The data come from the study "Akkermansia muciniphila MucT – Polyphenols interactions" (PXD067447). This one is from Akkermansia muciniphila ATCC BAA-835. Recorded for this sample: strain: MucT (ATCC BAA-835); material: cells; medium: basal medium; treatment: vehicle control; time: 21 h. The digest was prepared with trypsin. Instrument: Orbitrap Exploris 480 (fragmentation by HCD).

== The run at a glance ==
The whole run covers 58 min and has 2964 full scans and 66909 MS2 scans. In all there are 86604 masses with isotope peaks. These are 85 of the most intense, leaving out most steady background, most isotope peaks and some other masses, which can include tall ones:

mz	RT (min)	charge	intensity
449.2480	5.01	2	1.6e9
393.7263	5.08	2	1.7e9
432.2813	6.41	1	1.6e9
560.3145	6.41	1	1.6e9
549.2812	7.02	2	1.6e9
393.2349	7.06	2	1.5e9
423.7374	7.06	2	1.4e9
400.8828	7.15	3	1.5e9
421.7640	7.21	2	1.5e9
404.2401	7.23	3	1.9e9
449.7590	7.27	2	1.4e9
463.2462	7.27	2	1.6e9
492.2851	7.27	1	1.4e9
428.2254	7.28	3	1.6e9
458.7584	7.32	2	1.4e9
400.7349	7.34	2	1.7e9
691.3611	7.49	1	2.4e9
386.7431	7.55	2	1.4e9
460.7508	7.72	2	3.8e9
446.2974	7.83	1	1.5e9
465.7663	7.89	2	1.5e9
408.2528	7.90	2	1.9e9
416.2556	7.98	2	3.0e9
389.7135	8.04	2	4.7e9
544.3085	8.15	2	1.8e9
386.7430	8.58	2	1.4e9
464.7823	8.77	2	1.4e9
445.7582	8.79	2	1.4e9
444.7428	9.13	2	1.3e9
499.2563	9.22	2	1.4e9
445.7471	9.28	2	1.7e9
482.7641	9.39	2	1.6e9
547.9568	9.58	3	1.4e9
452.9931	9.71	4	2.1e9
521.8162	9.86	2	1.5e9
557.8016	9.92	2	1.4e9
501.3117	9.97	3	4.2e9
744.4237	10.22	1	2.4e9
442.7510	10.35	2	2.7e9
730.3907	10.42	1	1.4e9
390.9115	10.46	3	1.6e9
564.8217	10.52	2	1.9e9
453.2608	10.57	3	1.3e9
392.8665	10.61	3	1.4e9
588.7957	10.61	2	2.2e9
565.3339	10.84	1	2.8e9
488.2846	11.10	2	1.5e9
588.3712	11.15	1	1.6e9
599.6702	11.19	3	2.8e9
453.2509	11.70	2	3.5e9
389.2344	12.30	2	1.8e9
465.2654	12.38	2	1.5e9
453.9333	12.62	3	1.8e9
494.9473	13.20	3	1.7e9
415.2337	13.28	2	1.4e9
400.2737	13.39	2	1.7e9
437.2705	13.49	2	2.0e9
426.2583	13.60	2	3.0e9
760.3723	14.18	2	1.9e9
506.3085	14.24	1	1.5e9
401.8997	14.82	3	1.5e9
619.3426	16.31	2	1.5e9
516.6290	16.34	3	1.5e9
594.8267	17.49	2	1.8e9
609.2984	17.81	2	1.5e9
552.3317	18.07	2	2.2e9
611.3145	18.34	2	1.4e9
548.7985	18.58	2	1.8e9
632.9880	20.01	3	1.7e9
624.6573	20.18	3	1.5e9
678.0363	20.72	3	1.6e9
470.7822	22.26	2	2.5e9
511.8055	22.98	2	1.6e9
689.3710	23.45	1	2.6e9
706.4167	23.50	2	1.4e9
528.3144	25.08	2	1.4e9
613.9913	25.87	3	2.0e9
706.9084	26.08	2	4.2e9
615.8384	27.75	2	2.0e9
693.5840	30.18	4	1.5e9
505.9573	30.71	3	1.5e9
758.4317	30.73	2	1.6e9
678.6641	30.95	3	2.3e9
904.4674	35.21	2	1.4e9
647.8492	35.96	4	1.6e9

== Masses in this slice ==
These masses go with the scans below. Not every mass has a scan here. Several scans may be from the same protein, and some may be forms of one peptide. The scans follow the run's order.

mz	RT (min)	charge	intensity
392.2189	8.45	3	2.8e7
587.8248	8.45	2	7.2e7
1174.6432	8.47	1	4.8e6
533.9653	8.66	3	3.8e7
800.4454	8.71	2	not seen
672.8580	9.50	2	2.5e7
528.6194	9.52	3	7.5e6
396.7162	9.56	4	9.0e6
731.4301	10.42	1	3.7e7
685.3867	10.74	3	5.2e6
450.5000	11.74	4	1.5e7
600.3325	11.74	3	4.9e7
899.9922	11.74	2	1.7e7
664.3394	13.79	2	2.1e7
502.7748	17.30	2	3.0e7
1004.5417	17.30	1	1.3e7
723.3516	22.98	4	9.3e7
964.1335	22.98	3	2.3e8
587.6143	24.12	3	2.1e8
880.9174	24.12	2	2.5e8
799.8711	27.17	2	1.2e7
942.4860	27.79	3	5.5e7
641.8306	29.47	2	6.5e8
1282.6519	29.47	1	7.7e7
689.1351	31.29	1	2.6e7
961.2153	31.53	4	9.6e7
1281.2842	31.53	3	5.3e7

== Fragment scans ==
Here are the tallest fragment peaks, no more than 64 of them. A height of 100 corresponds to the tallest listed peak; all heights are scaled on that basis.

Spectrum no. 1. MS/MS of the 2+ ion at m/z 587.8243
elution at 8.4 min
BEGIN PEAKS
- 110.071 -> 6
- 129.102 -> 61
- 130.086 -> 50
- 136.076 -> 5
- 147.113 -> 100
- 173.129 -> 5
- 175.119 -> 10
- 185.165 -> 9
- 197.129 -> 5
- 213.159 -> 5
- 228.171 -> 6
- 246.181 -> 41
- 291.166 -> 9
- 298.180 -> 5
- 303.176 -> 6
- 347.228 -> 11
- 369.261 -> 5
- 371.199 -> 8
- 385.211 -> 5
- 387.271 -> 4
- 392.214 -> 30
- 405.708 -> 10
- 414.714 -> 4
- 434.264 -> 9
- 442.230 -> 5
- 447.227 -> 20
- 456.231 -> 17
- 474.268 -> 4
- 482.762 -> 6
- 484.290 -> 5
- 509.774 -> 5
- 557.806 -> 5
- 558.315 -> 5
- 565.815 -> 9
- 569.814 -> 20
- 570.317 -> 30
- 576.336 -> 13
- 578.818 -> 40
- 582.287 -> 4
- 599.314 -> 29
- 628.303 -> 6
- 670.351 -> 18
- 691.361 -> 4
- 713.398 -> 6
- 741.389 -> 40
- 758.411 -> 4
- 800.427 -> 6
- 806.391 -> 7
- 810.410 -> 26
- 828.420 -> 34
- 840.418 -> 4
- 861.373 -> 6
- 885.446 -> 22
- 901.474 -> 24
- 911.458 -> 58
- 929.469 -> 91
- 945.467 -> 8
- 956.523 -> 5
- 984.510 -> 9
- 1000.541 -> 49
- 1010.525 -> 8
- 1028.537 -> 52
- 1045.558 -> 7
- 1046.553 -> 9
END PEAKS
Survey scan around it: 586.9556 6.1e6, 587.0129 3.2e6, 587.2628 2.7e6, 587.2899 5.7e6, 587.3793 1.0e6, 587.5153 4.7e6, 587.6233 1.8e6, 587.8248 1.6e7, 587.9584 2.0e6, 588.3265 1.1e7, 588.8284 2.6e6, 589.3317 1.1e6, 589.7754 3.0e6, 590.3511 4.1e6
Ion assignments: 147.113 y1; 246.181 y2; 347.228 y3; 434.264 y4; 576.336 y6; 691.361 y7; 806.391 y8; 213.159 b2; 369.261 b3; 484.290 b4; 599.314 b5; 670.351 b6; 741.389 b7; 371.199 b7(2+); 828.420 b8; 414.714 b8(2+); 929.469 b9; 1028.537 b10; 129.102 y1-18; 130.086 y1-17; 228.171 y2-18; 945.467 y9-17; 582.287 b5-17; 810.410 b8-18; 405.708 b8-18(2+); 911.458 b9-18; 456.231 b9-18(2+); 1010.525 b10-18; 185.165 a2; 713.398 a7; 800.427 a8; 901.474 a9; 1000.541 a10; 578.818 prec-18(2+)
Candidates:
1) IVRDDAASTVK: 0.99

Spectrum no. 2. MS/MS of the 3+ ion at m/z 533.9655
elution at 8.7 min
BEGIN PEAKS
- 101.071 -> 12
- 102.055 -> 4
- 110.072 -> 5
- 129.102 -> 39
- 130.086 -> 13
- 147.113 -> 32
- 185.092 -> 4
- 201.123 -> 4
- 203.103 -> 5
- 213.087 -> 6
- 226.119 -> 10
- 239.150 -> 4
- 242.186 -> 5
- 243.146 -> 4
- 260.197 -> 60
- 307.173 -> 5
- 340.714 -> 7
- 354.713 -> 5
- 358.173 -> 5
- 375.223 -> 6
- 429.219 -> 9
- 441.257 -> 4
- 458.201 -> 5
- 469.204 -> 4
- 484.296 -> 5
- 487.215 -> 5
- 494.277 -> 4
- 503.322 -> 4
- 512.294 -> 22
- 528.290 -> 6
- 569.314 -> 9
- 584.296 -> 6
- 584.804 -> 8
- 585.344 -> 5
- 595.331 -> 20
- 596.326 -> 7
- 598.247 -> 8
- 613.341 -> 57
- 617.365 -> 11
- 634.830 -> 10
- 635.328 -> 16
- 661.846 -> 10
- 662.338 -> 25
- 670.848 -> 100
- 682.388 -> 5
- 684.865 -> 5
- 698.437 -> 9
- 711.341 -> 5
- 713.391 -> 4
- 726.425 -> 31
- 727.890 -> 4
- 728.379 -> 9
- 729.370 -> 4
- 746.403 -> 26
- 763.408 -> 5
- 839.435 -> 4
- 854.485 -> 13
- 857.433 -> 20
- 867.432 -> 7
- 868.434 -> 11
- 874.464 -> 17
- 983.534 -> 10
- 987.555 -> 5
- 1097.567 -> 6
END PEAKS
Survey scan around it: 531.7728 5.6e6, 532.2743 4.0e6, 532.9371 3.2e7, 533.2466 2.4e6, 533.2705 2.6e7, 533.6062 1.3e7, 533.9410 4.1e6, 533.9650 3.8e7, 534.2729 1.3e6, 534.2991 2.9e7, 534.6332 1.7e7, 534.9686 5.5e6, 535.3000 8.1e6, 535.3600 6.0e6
Ion assignments: 147.113 y1; 260.197 y2; 375.223 y3; 503.322 y4; 617.365 y5; 746.403 y6; 874.464 y7; 987.555 y8; 494.277 y8(2+); 441.257 b4; 512.294 b5; 613.341 b6; 307.173 b6(2+); 726.425 b7; 854.485 b8; 983.534 b9; 1097.567 b10; 670.848 b12(2+); 129.102 y1-18; 130.086 y1-17; 242.186 y2-18; 729.370 y6-17; 857.433 y7-17; 429.219 y7-17(2+); 239.150 b2-17; 595.331 b6-18; 354.713 b7-18(2+); 661.846 b12-18(2+); 662.338 b12-17(2+); 484.296 a5; 585.344 a6; 528.290 prec-17(3+); 243.146 int NK; 358.173 int NKD; 487.215 int ENKD; 101.071 Imm-Q; 102.055 Imm-E
Candidates:
1) VRQGATLQENKDIK: 0.99

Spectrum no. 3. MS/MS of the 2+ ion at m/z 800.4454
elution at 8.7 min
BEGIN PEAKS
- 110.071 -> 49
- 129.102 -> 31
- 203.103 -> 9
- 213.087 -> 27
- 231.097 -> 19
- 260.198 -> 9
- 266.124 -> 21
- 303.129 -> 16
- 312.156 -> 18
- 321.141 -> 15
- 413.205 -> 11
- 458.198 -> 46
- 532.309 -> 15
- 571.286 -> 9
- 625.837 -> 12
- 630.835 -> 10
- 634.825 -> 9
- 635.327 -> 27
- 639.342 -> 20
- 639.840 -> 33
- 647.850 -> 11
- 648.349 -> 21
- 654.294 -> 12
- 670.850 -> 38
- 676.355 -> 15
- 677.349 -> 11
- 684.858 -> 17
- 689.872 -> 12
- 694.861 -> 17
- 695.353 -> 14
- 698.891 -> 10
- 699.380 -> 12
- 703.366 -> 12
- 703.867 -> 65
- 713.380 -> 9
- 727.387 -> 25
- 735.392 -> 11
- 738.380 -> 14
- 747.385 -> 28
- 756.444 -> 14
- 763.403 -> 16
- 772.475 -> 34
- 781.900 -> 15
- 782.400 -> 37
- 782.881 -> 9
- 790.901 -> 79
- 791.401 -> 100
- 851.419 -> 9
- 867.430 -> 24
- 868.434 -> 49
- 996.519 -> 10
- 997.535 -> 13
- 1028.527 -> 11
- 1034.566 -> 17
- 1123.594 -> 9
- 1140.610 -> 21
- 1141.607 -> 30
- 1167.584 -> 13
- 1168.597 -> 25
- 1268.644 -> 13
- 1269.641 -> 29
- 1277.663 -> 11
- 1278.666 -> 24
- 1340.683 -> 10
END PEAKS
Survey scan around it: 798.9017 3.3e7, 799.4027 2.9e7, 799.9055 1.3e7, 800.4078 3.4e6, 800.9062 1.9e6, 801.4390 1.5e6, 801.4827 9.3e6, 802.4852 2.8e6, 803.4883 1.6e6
Ion assignments: 260.198 y2; 1340.683 b12; 670.850 b12(2+); 727.387 b13(2+); 129.102 y1-18; 1141.607 y10-18
Candidates:
1) VRQGATLQENKDIK: 0.60
2) other: 0.40
Probably co-isolated: ETVTGNKPAQIHQSS (2+), giving 231.097 b2; 321.141 y3; 458.198 y4; 571.286 y5; 867.430 y8

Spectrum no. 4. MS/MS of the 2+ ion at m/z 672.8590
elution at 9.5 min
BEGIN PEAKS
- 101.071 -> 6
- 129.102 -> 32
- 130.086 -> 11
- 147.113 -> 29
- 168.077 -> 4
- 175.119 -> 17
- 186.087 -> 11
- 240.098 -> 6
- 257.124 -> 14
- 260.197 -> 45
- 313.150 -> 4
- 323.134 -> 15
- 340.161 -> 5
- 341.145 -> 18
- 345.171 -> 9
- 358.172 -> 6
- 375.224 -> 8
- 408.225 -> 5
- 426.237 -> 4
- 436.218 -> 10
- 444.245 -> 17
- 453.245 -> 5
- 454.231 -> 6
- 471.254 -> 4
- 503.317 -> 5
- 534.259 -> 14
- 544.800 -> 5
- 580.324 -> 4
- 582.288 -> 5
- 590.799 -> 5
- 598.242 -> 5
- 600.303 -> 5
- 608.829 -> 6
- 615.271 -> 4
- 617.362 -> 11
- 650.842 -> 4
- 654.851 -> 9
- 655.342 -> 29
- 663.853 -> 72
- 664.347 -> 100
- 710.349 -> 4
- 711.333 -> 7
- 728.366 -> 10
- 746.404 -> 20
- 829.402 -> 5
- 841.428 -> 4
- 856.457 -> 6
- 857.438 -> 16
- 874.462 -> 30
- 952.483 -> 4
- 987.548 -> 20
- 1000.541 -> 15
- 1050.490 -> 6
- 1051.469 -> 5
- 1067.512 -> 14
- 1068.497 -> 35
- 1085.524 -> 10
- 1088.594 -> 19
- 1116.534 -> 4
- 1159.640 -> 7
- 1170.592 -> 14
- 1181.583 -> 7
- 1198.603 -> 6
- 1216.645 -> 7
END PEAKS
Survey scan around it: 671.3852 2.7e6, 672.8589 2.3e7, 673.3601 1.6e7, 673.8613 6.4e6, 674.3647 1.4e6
Relative to scan 2, the neutral mass is about 255.17 Da lighter. Recurring here: that scan's y1, y2, y3, y4, y5, y6, y7 and y8. Shifted by that mass: scan 2's b4 to 186.087 (b2 here), b5 to 257.124 (b3 here), b6 to 358.172 (b4 here), b7 to 471.254 (b5 here).
Ion assignments: 147.113 y1; 260.197 y2; 375.224 y3; 503.317 y4; 617.362 y5; 746.404 y6; 874.462 y7; 987.548 y8; 1088.594 y9; 544.800 y9(2+); 1159.640 y10; 580.324 y10(2+); 1216.645 y11; 608.829 y11(2+); 186.087 b2; 257.124 b3; 358.172 b4; 471.254 b5; 1085.524 b10; 1198.603 b11; 129.102 y1-18; 130.086 y1-17; 856.457 y7-18; 857.438 y7-17; 168.077 b2-18; 240.098 b3-17; 340.161 b4-18; 341.145 b4-17; 453.245 b5-18; 454.231 b5-17; 582.288 b6-17; 710.349 b7-18; 711.333 b7-17; 952.483 b9-18; 1067.512 b10-18; 1068.497 b10-17; 534.259 b10-18(2+); 1181.583 b11-17; 590.799 b11-18(2+); 101.071 a1; 663.853 prec-18(2+); 664.347 prec-17(2+)
Candidates:
1) QGATLQENKDIK: 0.99

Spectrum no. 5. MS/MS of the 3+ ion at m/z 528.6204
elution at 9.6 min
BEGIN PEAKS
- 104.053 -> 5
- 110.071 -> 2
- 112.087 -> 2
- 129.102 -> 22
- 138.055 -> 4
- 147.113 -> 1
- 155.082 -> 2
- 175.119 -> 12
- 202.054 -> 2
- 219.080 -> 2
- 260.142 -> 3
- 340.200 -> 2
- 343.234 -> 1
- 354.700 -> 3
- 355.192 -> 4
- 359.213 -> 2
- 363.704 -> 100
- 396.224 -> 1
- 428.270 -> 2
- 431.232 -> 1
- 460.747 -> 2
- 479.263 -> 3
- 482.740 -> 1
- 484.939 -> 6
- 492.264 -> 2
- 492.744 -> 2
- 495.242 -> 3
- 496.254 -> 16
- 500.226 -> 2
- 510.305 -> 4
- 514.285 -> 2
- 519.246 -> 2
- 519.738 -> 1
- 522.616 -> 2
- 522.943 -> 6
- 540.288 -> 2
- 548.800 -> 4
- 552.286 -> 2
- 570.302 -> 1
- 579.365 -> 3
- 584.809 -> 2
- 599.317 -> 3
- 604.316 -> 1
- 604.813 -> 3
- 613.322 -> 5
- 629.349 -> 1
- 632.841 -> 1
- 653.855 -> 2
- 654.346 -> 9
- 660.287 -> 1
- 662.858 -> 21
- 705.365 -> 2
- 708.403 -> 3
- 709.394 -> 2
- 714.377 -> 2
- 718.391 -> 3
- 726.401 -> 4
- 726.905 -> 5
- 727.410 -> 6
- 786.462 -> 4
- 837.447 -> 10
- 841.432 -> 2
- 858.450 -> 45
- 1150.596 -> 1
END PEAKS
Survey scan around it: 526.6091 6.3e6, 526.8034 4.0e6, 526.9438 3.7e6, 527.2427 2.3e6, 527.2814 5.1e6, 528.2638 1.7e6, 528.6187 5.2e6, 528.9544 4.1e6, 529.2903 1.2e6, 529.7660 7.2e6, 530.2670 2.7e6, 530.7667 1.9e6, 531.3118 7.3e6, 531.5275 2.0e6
Ion assignments: 175.119 y1; 428.270 y3; 629.349 y5; 726.401 y6; 363.704 y6(2+); 841.432 y7; 548.800 y9(2+); 613.322 y10(2+); 662.858 y11(2+); 726.905 y12(2+); 484.939 y12(3+); 260.142 b2; 359.213 b3; 858.450 b7; 705.365 b12(2+); 354.700 y6-18(2+); 355.192 y6-17(2+); 540.288 y9-17(2+); 604.316 y10-18(2+); 604.813 y10-17(2+); 653.855 y11-18(2+); 654.346 y11-17(2+); 718.391 y12-17(2+); 570.302 b5-17; 522.616 prec-18(3+); 522.943 prec-17(3+); 552.286 int PSNPR; 104.053 Imm-M; 112.087 Imm-R-17; 727.410 y12(2+)+i
Candidates:
1) MKVEVRDPSNPRR: 0.99

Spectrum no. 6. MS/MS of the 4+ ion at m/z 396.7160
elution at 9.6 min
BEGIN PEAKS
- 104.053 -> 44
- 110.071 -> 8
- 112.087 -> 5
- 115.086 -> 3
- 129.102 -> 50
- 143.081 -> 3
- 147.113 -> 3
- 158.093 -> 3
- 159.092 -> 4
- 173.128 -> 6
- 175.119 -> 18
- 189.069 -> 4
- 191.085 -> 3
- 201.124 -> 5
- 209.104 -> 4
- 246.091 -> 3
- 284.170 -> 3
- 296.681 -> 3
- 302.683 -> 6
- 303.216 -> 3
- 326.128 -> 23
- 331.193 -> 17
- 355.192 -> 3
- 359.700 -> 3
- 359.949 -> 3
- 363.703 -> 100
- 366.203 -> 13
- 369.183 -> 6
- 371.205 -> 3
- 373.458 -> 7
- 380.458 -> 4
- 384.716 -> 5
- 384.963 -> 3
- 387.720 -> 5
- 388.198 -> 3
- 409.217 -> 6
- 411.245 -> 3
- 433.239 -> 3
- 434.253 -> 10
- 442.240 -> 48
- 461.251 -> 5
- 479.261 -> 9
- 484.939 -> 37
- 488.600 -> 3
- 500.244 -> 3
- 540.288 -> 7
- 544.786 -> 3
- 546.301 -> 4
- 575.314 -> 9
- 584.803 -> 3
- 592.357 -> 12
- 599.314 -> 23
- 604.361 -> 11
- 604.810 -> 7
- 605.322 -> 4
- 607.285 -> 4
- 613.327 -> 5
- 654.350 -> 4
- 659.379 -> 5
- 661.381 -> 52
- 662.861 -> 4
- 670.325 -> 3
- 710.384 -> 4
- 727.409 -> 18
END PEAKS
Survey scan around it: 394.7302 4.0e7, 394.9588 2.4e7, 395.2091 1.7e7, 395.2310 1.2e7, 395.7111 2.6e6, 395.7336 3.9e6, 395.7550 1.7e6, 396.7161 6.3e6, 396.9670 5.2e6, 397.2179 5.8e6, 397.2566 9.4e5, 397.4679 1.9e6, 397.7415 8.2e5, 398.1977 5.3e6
The same neutral mass as scan 5, in a different charge state and at about the same time. The peaks in common include that scan's y1, y6(2+), y10(2+), y11(2+) and y12(3+).
Ion assignments: 175.119 y1; 363.703 y6(2+); 366.203 y9(3+); 613.327 y10(2+); 409.217 y10(3+); 662.861 y11(2+); 442.240 y11(3+); 484.939 y12(3+); 158.093 y1-17; 411.245 y3-17; 355.192 y6-17(2+); 540.288 y9-17(2+); 604.810 y10-17(2+); 654.350 y11-17(2+); 371.205 int VRD; 500.244 int EVRD; 104.053 Imm-M; 112.087 Imm-R-17
Candidates:
1) MKVEVRDPSNPRR: 0.95

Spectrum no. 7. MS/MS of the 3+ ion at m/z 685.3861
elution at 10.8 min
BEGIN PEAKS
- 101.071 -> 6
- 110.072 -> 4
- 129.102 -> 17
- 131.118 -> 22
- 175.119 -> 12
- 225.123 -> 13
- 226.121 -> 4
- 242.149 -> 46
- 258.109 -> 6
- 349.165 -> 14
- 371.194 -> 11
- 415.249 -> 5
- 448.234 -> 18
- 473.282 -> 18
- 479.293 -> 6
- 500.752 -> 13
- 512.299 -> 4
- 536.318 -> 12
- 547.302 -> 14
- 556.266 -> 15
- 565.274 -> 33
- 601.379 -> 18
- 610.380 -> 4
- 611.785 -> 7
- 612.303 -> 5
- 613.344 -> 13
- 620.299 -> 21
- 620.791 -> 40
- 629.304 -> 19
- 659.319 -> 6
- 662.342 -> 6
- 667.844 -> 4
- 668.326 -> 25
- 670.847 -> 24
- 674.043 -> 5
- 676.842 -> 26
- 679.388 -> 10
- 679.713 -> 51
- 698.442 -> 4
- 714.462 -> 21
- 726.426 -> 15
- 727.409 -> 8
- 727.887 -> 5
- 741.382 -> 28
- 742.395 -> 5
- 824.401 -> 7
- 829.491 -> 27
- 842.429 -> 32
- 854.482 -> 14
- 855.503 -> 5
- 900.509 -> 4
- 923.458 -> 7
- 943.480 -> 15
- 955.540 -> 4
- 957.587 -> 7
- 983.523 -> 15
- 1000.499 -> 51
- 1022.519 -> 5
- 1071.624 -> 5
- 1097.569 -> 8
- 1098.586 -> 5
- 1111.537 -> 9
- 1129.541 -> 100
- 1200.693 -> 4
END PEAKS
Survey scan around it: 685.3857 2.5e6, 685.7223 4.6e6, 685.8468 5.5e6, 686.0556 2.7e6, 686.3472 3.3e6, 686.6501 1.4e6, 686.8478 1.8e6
Compared with scan 2, the neutral mass is about 454.26 Da heavier. Shared peaks include that scan's b5, b6, b7, b8, b9, b10 and b12(2+). Shifted by that mass: scan 2's y1 to 601.379 (y5 here), y2 to 714.462 (y6 here), y3 to 829.491 (y7 here), y4 to 957.587 (y8 here), y5 to 1071.624 (y9 here).
Ion assignments: 175.119 y1; 473.282 y4; 601.379 y5; 714.462 y6; 829.491 y7; 415.249 y7(2+); 957.587 y8; 479.293 y8(2+); 1071.624 y9; 536.318 y9(2+); 512.299 b5; 613.344 b6; 726.426 b7; 854.482 b8; 983.523 b9; 1097.569 b10; 670.847 b12(2+); 662.342 b12-17(2+); 679.388 prec-18(3+); 679.713 prec-17(3+); 101.071 Imm-Q
Candidates:
1) VRQGATLQENKDIKGQIR: 0.99
Probably co-isolated: LQEGTTGHVVCAR (2+), giving 242.149 b2; 349.165 y3; 371.194 b3; 448.234 y4; 547.302 y5; 741.382 y7; 842.429 y8; 923.458 b9; 943.480 y9; 1000.499 y10; 1129.541 y11

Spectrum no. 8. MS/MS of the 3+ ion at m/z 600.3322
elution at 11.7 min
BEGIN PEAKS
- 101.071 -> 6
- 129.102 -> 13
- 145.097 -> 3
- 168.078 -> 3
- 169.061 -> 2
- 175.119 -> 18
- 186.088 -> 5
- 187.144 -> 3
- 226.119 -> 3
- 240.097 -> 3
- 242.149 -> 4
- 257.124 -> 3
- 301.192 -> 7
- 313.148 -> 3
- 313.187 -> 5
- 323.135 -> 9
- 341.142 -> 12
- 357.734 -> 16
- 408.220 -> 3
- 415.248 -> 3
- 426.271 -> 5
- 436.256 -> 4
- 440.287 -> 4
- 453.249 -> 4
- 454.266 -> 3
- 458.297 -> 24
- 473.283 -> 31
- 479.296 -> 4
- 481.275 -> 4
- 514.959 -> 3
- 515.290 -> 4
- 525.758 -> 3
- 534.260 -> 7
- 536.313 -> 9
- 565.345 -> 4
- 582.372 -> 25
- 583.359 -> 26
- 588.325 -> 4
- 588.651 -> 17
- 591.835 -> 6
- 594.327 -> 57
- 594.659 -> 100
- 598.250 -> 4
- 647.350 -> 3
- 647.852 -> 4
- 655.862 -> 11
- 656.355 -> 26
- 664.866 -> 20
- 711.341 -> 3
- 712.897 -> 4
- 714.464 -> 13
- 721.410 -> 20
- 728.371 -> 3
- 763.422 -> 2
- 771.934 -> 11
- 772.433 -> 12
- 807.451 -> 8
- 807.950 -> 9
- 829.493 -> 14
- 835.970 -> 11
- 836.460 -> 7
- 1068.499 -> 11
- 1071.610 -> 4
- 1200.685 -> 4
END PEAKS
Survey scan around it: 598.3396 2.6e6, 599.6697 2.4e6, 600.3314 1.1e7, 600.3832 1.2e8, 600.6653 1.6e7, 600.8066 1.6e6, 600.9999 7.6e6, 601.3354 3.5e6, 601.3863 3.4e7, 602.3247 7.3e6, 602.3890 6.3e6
Relative to scan 7, the neutral mass is about 255.16 Da lighter. The peaks in common include scan 7's y1, y4, y6, y7, y7(2+), y8(2+) and y9(2+).
Ion assignments: 175.119 y1; 473.283 y4; 301.192 y5(2+); 714.464 y6; 357.734 y6(2+); 829.493 y7; 415.248 y7(2+); 479.296 y8(2+); 536.313 y9(2+); 664.866 y11(2+); 721.410 y12(2+); 771.934 y13(2+); 514.959 y13(3+); 807.451 y14(2+); 835.970 y15(2+); 186.088 b2; 257.124 b3; 591.835 y10-18(2+); 655.862 y11-18(2+); 656.355 y11-17(2+); 712.897 y12-17(2+); 763.422 y13-17(2+); 168.078 b2-18; 169.061 b2-17; 240.097 b3-17; 341.142 b4-17; 453.249 b5-18; 1068.499 b10-17; 534.260 b10-18(2+); 101.071 a1; 594.327 prec-18(3+); 594.659 prec-17(3+); 242.149 int LQ; 515.290 y13(3+)+i; 772.433 y13(2+)+i; 807.950 y14(2+)+i
Candidates:
1) QGATLQENKDIKGQIR: 0.99

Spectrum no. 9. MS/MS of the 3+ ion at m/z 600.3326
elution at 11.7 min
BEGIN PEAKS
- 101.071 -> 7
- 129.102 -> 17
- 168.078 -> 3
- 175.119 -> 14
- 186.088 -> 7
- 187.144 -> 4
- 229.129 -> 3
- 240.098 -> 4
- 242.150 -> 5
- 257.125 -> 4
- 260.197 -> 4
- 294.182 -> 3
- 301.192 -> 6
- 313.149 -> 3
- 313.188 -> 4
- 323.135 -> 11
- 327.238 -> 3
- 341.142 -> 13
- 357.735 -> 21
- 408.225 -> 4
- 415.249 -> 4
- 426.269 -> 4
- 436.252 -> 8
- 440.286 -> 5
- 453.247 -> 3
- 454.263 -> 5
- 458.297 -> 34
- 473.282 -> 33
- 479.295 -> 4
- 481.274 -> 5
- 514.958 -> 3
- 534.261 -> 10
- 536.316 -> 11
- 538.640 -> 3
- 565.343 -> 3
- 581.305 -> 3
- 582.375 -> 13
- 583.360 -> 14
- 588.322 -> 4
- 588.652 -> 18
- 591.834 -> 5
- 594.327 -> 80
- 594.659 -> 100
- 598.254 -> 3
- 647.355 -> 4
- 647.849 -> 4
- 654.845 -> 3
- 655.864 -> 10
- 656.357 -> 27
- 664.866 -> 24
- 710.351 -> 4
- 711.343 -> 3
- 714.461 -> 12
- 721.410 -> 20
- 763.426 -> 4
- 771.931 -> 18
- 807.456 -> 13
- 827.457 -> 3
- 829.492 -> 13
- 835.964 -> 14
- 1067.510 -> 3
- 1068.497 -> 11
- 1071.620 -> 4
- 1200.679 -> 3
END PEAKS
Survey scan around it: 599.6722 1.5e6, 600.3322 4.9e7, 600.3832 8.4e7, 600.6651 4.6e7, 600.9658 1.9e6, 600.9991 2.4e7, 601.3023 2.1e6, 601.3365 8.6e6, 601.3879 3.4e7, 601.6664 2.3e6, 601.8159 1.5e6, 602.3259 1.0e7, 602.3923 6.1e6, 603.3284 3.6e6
Same precursor as scan 8 and at about the same time. Recurring here: scan 8's y8(2+), y9(2+), y11(2+), y12(2+), y13(2+), y13(3+), y14(2+) and y15(2+).
Ion assignments: 175.119 y1; 473.282 y4; 301.192 y5(2+); 714.461 y6; 357.735 y6(2+); 829.492 y7; 415.249 y7(2+); 479.295 y8(2+); 1071.620 y9; 536.316 y9(2+); 1200.679 y10; 664.866 y11(2+); 721.410 y12(2+); 771.931 y13(2+); 514.958 y13(3+); 807.456 y14(2+); 538.640 y14(3+); 835.964 y15(2+); 186.088 b2; 257.125 b3; 591.834 y10-18(2+); 655.864 y11-18(2+); 656.357 y11-17(2+); 763.426 y13-17(2+); 827.457 y15-17(2+); 168.078 b2-18; 240.098 b3-17; 341.142 b4-17; 453.247 b5-18; 581.305 b6-18; 710.351 b7-18; 1067.510 b10-18; 1068.497 b10-17; 534.261 b10-18(2+); 654.845 b12-18(2+); 101.071 a1; 229.129 a3; 594.327 prec-18(3+); 594.659 prec-17(3+); 242.150 int LQ
Candidates:
1) QGATLQENKDIKGQIR: 0.99

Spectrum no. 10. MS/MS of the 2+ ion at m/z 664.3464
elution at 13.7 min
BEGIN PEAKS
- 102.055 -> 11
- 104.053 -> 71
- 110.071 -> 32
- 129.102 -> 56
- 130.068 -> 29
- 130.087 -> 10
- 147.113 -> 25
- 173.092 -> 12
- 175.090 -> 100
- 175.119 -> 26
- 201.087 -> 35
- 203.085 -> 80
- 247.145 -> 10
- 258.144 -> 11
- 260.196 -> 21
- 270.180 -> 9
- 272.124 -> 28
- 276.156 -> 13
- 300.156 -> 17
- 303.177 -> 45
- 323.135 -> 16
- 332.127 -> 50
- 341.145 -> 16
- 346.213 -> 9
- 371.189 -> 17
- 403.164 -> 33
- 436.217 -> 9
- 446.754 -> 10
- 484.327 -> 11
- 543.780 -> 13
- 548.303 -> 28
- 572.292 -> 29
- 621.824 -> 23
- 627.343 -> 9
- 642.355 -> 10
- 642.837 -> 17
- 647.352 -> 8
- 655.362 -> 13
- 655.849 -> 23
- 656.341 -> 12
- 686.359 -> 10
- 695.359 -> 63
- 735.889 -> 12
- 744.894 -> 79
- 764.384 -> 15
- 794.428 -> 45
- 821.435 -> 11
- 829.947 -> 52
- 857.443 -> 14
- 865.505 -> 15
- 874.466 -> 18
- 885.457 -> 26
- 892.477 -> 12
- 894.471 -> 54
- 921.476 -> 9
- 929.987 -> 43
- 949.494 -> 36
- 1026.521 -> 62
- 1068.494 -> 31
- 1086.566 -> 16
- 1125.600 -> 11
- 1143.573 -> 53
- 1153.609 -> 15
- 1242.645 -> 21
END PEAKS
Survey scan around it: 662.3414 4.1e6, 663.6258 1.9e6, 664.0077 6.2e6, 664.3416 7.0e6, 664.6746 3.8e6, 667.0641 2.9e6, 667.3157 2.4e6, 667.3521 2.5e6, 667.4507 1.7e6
Relative to scan 4, the neutral mass is about 17.03 Da lighter. Recurring here: that scan's y1, y2 and y7. Shifted by that mass: scan 4's b4 to 341.145, b10 to 1068.494.
Ion assignments: 147.113 y1; 260.196 y2; 874.466 y7; 341.145 b4; 1068.494 b10; 129.102 y1-18; 130.087 y1-17; 857.443 y7-17; 323.135 b4-18; 436.217 b5-18; 102.055 Imm-E
Candidates:
1) [-17.0265]-QGATLQENKDIK: 0.90

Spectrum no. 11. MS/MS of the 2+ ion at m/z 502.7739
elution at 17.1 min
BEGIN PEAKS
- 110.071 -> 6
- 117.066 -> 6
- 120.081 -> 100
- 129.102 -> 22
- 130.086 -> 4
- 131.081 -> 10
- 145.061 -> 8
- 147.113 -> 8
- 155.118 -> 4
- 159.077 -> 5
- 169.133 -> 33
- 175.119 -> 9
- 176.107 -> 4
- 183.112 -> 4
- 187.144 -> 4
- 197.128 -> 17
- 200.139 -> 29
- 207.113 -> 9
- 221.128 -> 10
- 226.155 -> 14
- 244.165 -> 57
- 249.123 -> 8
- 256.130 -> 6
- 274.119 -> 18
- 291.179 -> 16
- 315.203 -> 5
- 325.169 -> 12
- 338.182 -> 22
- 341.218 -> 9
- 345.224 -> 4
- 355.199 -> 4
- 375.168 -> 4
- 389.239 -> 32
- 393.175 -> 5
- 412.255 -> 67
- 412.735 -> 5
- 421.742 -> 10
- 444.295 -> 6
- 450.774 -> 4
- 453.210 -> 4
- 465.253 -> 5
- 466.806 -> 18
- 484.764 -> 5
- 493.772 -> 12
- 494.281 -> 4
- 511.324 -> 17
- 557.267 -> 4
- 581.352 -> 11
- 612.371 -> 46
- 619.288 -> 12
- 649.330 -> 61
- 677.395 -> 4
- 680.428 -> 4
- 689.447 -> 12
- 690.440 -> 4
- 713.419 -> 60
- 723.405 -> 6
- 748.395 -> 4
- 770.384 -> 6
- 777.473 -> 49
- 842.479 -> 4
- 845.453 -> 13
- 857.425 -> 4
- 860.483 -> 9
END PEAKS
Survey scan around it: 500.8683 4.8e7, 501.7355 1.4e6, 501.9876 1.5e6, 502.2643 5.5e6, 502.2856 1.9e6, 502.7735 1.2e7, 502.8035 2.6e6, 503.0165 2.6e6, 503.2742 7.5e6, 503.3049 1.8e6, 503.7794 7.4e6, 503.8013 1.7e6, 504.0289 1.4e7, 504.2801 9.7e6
Ion assignments: 147.113 y1; 244.165 y2; 315.203 y3; 412.255 y4; 511.324 y5; 612.371 y6; 713.419 y7; 860.483 y8; 145.061 b2; 393.175 b4; 129.102 y1-18; 130.086 y1-17; 226.155 y2-18; 842.479 y8-18; 421.742 y8-18(2+); 274.119 b3-18; 375.168 b4-18; 117.066 a2; 493.772 prec-18(2+); 169.133 int VP-28; 197.128 int VP; 221.128 int FT-28; 249.123 int FT; 120.081 Imm-F
Candidates:
1) GSFTTVPAPK: 0.99

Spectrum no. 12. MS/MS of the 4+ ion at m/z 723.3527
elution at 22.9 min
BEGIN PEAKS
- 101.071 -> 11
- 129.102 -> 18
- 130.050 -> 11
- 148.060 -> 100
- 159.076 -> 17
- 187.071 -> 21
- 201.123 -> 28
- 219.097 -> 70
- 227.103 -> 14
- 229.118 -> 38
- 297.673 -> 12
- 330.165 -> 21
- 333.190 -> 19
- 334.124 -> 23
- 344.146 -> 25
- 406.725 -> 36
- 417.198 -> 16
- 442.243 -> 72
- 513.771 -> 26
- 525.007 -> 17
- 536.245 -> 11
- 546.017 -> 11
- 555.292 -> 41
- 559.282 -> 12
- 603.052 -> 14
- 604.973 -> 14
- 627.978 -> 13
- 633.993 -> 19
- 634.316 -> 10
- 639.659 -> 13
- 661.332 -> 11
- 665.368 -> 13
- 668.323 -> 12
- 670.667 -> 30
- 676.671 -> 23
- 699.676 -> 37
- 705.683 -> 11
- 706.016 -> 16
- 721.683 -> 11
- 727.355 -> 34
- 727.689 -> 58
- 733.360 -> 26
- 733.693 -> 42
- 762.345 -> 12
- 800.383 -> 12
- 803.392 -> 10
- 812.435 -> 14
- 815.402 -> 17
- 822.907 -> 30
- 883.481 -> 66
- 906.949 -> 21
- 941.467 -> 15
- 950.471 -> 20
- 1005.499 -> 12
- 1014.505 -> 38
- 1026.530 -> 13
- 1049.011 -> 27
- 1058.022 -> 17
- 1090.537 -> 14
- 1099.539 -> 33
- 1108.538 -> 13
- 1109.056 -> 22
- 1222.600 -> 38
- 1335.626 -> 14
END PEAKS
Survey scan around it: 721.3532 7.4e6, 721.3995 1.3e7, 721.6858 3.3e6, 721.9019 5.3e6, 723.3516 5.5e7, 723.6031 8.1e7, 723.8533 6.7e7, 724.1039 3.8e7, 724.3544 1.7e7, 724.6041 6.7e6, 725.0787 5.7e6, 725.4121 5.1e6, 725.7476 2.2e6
Ion assignments: 148.060 y1; 219.097 y2; 334.124 y3; 297.673 b6(2+); 665.368 b7; 333.190 b7(2+); 812.435 b8; 406.725 b8(2+); 883.481 b9; 442.243 b9(2+); 555.292 b11(2+); 822.907 b16(2+); 906.949 b18(2+); 604.973 b18(3+); 950.471 b19(2+); 633.993 b19(3+); 1014.505 b20(2+); 676.671 b20(3+); 1058.022 b21(2+); 705.683 b21(3+); 1108.538 b22(2+); 1222.600 b24(2+); 815.402 b24(3+); 130.050 y1-18; 941.467 b19-18(2+); 1005.499 b20-18(2+); 1049.011 b21-18(2+); 1099.539 b22-18(2+); 159.076 int AS; 187.071 int DA; 201.123 int LD-28; 227.103 int PE; 229.118 int LD; 330.165 int TLD; 344.146 int DID; 417.198 int STLD; 536.245 int PETHA; 101.071 Imm-Q; 706.016 b21(3+)+i
Candidates:
1) KAASVHAFAPEPETHAPASQSTLDIDAE: 0.99

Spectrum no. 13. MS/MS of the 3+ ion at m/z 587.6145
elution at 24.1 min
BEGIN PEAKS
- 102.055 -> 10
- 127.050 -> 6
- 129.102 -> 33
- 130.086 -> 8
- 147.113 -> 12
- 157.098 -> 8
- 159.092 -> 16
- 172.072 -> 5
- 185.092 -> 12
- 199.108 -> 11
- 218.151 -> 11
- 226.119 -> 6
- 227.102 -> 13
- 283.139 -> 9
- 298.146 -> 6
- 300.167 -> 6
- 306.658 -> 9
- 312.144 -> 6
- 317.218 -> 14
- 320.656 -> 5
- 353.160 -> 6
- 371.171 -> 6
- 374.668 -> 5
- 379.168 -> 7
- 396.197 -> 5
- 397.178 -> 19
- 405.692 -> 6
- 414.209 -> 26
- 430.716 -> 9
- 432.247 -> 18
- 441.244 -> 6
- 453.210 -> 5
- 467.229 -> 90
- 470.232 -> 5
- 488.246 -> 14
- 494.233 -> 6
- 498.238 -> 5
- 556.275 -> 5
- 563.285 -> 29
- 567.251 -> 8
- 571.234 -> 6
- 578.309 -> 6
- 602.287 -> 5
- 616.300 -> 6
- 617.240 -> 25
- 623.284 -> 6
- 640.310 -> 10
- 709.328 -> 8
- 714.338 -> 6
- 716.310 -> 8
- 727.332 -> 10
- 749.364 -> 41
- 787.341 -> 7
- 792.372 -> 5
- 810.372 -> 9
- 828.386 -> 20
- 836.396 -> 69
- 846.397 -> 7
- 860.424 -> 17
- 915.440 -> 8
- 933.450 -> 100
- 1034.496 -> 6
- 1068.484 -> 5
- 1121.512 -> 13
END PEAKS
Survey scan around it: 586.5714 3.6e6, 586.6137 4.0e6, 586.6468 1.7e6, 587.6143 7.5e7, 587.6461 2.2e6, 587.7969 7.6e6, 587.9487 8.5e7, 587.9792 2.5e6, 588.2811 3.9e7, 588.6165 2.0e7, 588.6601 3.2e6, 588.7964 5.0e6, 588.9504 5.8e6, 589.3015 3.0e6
Ion assignments: 147.113 y1; 218.151 y2; 317.218 y3; 432.247 y4; 563.285 y5; 749.364 y6; 836.396 y7; 933.450 y8; 467.229 y8(2+); 1034.496 y9; 172.072 b2; 300.167 b3; 414.209 b4; 640.310 b6; 320.656 b6(2+); 727.332 b7; 828.386 b8; 129.102 y1-18; 130.086 y1-17; 915.440 y8-18; 283.139 b3-17; 396.197 b4-18; 397.178 b4-17; 494.233 b5-17; 623.284 b6-17; 312.144 b6-17(2+); 709.328 b7-18; 810.372 b8-18; 405.692 b8-18(2+); 157.098 int PS-28; 185.092 int PS; 199.108 int TP; 227.102 int PE; 353.160 int PSW-18; 371.171 int PSW; 617.240 int PSWMD; 716.310 int PSWMDV; 102.055 Imm-E; 159.092 Imm-W
Candidates:
1) GNKNPESTPSWMDVAK: 0.99

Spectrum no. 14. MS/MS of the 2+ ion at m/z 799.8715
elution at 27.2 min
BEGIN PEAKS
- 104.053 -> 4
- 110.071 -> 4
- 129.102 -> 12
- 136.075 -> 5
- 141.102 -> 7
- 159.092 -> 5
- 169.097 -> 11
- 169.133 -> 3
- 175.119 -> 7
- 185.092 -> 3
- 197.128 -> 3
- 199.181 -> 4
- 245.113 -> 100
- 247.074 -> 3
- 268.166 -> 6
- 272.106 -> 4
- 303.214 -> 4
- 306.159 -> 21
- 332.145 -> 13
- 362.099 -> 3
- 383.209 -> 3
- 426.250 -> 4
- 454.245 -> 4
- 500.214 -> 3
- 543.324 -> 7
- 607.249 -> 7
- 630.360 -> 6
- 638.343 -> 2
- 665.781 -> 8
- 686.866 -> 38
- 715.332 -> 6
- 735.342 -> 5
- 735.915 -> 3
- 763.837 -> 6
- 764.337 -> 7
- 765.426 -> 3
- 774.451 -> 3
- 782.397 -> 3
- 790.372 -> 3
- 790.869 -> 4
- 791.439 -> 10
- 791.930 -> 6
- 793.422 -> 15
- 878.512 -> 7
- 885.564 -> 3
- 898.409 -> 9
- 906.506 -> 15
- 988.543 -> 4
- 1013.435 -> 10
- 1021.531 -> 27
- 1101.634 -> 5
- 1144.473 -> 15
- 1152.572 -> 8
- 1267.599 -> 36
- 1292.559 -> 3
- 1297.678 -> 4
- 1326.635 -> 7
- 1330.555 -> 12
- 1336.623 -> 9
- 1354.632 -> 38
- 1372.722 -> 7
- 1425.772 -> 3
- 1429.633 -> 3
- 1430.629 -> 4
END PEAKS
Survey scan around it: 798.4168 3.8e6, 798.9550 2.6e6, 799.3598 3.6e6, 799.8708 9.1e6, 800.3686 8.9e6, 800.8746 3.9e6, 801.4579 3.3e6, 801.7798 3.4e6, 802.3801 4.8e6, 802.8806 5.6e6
Ion assignments: 245.113 y2; 332.145 y3; 543.324 b5; 630.360 b6; 793.422 b7; 906.506 b8; 1021.531 b9; 1152.572 b10; 1267.599 b11; 1354.632 b12; 426.250 b4-18; 1336.623 b12-18; 765.426 a7; 878.512 a8; 1326.635 a12; 790.869 prec-18(2+); 185.092 int SP; 247.074 int DM; 104.053 Imm-M; 136.075 Imm-Y
Candidates:
1) RTVSVSYIDMDSPE: 0.99

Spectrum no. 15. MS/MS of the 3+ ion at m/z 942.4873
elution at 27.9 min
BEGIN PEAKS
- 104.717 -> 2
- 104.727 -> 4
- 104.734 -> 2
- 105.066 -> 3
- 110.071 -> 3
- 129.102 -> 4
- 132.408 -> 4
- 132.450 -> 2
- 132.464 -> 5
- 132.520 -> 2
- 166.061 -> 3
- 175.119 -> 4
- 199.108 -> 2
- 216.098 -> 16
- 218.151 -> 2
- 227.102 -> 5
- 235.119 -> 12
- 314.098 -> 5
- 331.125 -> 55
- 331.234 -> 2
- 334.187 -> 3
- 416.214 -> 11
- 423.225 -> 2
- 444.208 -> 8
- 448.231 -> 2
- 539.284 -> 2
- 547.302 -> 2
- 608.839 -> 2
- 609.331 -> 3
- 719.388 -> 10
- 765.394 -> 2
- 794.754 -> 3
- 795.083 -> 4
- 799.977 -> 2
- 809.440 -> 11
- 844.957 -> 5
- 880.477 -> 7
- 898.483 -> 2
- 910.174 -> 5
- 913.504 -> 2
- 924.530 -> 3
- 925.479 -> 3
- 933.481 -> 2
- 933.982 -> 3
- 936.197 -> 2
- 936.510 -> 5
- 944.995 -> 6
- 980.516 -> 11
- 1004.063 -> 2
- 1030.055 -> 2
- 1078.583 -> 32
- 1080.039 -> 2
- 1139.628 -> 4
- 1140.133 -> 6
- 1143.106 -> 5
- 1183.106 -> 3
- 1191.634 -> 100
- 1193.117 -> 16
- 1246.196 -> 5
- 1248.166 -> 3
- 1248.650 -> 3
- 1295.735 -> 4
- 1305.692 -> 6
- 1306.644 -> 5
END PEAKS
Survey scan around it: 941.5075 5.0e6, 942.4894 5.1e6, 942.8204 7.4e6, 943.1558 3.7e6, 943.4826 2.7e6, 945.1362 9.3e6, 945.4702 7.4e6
Ion assignments: 175.119 y1; 809.440 y14(2+); 844.957 y15(2+); 880.477 y16(2+); 944.995 y17(2+); 980.516 y18(2+); 1030.055 y19(2+); 1078.583 y20(2+); 1143.106 y21(2+); 1191.634 y22(2+); 1248.166 y23(2+); 1305.692 y24(2+); 216.098 b2; 331.125 b3; 444.208 b4; 1183.106 y22-17(2+); 314.098 b3-17; 416.214 a4; 199.108 int PT; 227.102 int PE; 423.225 int PEPV; 539.284 int PVAEAA
Candidates:
1) SQDIPEPVAEAAPSYAPTTRVQQLTR: 0.90

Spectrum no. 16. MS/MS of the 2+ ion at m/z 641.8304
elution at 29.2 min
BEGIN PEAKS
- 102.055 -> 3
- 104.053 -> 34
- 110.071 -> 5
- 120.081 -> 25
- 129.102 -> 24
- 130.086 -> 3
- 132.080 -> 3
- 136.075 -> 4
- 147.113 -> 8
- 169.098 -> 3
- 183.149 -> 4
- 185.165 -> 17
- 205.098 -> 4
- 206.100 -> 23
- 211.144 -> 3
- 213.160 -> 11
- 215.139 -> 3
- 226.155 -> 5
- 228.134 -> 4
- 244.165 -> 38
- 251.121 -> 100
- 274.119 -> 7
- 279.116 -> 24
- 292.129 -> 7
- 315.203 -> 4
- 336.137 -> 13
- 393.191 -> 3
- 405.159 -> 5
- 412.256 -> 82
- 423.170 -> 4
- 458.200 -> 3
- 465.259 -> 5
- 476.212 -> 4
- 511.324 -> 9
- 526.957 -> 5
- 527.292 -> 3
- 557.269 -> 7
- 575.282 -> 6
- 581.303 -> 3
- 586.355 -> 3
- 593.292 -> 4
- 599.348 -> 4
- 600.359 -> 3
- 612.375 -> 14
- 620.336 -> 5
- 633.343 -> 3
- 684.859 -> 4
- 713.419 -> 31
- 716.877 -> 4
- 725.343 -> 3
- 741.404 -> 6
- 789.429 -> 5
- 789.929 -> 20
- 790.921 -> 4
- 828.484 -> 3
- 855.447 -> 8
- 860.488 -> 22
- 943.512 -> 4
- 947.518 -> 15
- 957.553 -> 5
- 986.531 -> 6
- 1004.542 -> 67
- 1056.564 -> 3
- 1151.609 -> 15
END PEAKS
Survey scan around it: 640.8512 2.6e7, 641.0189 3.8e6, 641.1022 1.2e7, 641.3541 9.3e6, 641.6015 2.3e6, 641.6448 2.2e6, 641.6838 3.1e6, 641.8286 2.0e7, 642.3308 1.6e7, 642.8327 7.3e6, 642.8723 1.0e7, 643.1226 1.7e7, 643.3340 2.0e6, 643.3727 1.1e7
Relative to scan 11, the neutral mass is about 278.11 Da heavier. The peaks in common include that scan's y1, y2, y3, y4, y5, y6, y7 and y8. Moved by the same mass: that scan's b2 to 423.170 (b4 here).
Ion assignments: 147.113 y1; 244.165 y2; 315.203 y3; 412.256 y4; 511.324 y5; 612.375 y6; 713.419 y7; 860.488 y8; 947.518 y9; 1004.542 y10; 1151.609 y11; 279.116 b2; 336.137 b3; 423.170 b4; 129.102 y1-18; 130.086 y1-17; 226.155 y2-18; 465.259 y9-18(2+); 986.531 y10-18; 405.159 b4-18; 251.121 a2; 169.098 int PA; 205.098 int FG; 274.119 int FGS-18; 292.129 int FGS; 104.053 Imm-M; 120.081 Imm-F
Candidates:
1) MFGSFTTVPAPK: 0.99

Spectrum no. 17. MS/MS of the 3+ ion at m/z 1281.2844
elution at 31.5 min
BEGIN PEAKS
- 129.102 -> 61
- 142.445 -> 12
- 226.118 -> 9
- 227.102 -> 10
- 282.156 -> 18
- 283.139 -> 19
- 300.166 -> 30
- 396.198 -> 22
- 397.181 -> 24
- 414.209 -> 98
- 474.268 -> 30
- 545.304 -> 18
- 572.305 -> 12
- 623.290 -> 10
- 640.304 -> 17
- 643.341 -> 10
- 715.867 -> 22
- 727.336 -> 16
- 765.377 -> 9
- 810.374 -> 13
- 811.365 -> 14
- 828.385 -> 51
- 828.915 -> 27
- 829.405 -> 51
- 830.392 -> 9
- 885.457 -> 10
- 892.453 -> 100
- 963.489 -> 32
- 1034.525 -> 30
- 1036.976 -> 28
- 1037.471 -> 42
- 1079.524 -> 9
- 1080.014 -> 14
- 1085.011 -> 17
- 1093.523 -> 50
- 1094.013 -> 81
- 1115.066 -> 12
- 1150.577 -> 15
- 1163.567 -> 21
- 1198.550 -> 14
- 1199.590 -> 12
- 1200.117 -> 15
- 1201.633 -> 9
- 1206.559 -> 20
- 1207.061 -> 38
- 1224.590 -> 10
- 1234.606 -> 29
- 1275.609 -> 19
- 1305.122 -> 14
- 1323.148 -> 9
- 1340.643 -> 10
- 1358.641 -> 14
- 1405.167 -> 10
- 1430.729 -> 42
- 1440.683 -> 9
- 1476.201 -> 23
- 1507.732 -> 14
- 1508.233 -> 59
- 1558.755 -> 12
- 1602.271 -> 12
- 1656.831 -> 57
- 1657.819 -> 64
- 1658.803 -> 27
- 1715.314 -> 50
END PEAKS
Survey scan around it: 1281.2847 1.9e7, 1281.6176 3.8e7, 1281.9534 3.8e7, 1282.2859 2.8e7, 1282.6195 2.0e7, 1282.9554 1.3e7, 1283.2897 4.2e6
Relative to scan 13, the neutral mass is about 2081.01 Da heavier. Recurring here: that scan's b3, b4, b6, b7 and b8. Moved by the same mass, divided by the ion's charge: that scan's y8(2+) to 1507.732 (y28(2+) here).
Ion assignments: 474.268 y4; 545.304 y5; 892.453 y8; 963.489 y9; 1034.525 y10; 1163.567 y11; 1234.606 y12; 1430.729 y14; 715.867 y14(2+); 1656.831 y16; 828.915 y16(2+); 885.457 y17(2+); 1507.732 y28(2+); 300.166 b3; 414.209 b4; 640.304 b6; 727.336 b7; 828.385 b8; 1198.550 b11; 1036.976 b19(2+); 1093.523 b20(2+); 1206.559 b22(2+); 282.156 b3-18; 283.139 b3-17; 396.198 b4-18; 397.181 b4-17; 810.374 b8-18; 811.365 b8-17; 1275.609 prec-17(3+); 227.102 int PE; 1037.471 b19(2+)+i; 1207.061 b22(2+)+i
Candidates:
1) GNKNPESTPSWMDVAKSQDIPEPVAEAAPSYAPTTR: 0.90

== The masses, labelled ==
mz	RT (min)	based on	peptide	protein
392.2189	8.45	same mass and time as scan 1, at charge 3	IVRDDAASTVK	Putative sigma E regulatory protein, MucB/RseB (B2UL48)
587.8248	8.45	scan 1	IVRDDAASTVK	Putative sigma E regulatory protein, MucB/RseB (B2UL48)
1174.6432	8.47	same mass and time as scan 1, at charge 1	IVRDDAASTVK	Putative sigma E regulatory protein, MucB/RseB (B2UL48)
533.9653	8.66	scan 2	VRQGATLQENKDIK	Putative sigma E regulatory protein, MucB/RseB (B2UL48)
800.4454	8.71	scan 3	VRQGATLQENKDIK (uncertain)	Putative sigma E regulatory protein, MucB/RseB (B2UL48), if the peptide is right
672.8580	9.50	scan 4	QGATLQENKDIK	Putative sigma E regulatory protein, MucB/RseB (B2UL48)
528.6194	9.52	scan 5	MKVEVRDPSNPRR	Putative sigma E regulatory protein, MucB/RseB (B2UL48)
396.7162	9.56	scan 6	MKVEVRDPSNPRR	Putative sigma E regulatory protein, MucB/RseB (B2UL48)
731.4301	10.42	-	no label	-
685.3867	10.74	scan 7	VRQGATLQENKDIKGQIR	Putative sigma E regulatory protein, MucB/RseB (B2UL48)
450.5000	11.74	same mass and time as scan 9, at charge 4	QGATLQENKDIKGQIR	Putative sigma E regulatory protein, MucB/RseB (B2UL48)
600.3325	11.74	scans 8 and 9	QGATLQENKDIKGQIR	Putative sigma E regulatory protein, MucB/RseB (B2UL48)
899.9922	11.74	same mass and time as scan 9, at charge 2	QGATLQENKDIKGQIR	Putative sigma E regulatory protein, MucB/RseB (B2UL48)
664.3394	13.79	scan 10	[-17.0265]-QGATLQENKDIK	Putative sigma E regulatory protein, MucB/RseB (B2UL48)
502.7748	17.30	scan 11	GSFTTVPAPK	Polymer-forming cytoskeletal protein (B2UL03)
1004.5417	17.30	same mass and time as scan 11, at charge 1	GSFTTVPAPK	Polymer-forming cytoskeletal protein (B2UL03)
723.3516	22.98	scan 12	KAASVHAFAPEPETHAPASQSTLDIDAE	Polymer-forming cytoskeletal protein (B2UL03)
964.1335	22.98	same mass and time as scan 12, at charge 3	KAASVHAFAPEPETHAPASQSTLDIDAE	Polymer-forming cytoskeletal protein (B2UL03)
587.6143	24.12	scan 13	GNKNPESTPSWMDVAK	Polymer-forming cytoskeletal protein (B2UL03)
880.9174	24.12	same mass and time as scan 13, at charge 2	GNKNPESTPSWMDVAK	Polymer-forming cytoskeletal protein (B2UL03)
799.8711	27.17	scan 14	RTVSVSYIDMDSPE	Putative sigma E regulatory protein, MucB/RseB (B2UL48)
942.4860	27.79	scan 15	SQDIPEPVAEAAPSYAPTTRVQQLTR	Polymer-forming cytoskeletal protein (B2UL03)
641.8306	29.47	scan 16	MFGSFTTVPAPK	Polymer-forming cytoskeletal protein (B2UL03)
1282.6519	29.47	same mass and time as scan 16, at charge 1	MFGSFTTVPAPK	Polymer-forming cytoskeletal protein (B2UL03)
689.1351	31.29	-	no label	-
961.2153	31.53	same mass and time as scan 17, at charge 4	GNKNPESTPSWMDVAKSQDIPEPVAEAAPSYAPTTR	Polymer-forming cytoskeletal protein (B2UL03)
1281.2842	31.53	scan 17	GNKNPESTPSWMDVAKSQDIPEPVAEAAPSYAPTTR	Polymer-forming cytoskeletal protein (B2UL03)

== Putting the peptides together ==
- Scans 1, 2, 4, 5, 6, 7, 8, 9, 10 and 14: 7 peptides of Putative sigma E regulatory protein, MucB/RseB (Amuc_1499, B2UL48). These scans cover residues 41-58, 141-151 and 218-243 of its 243 residues. Scan 3 may belong here too.
- Scans 11, 12, 13, 15, 16 and 17: 6 peptides of Polymer-forming cytoskeletal protein (Amuc_1454, B2UL03). These scans cover residues 1-54 and 168-195 of its 195 residues.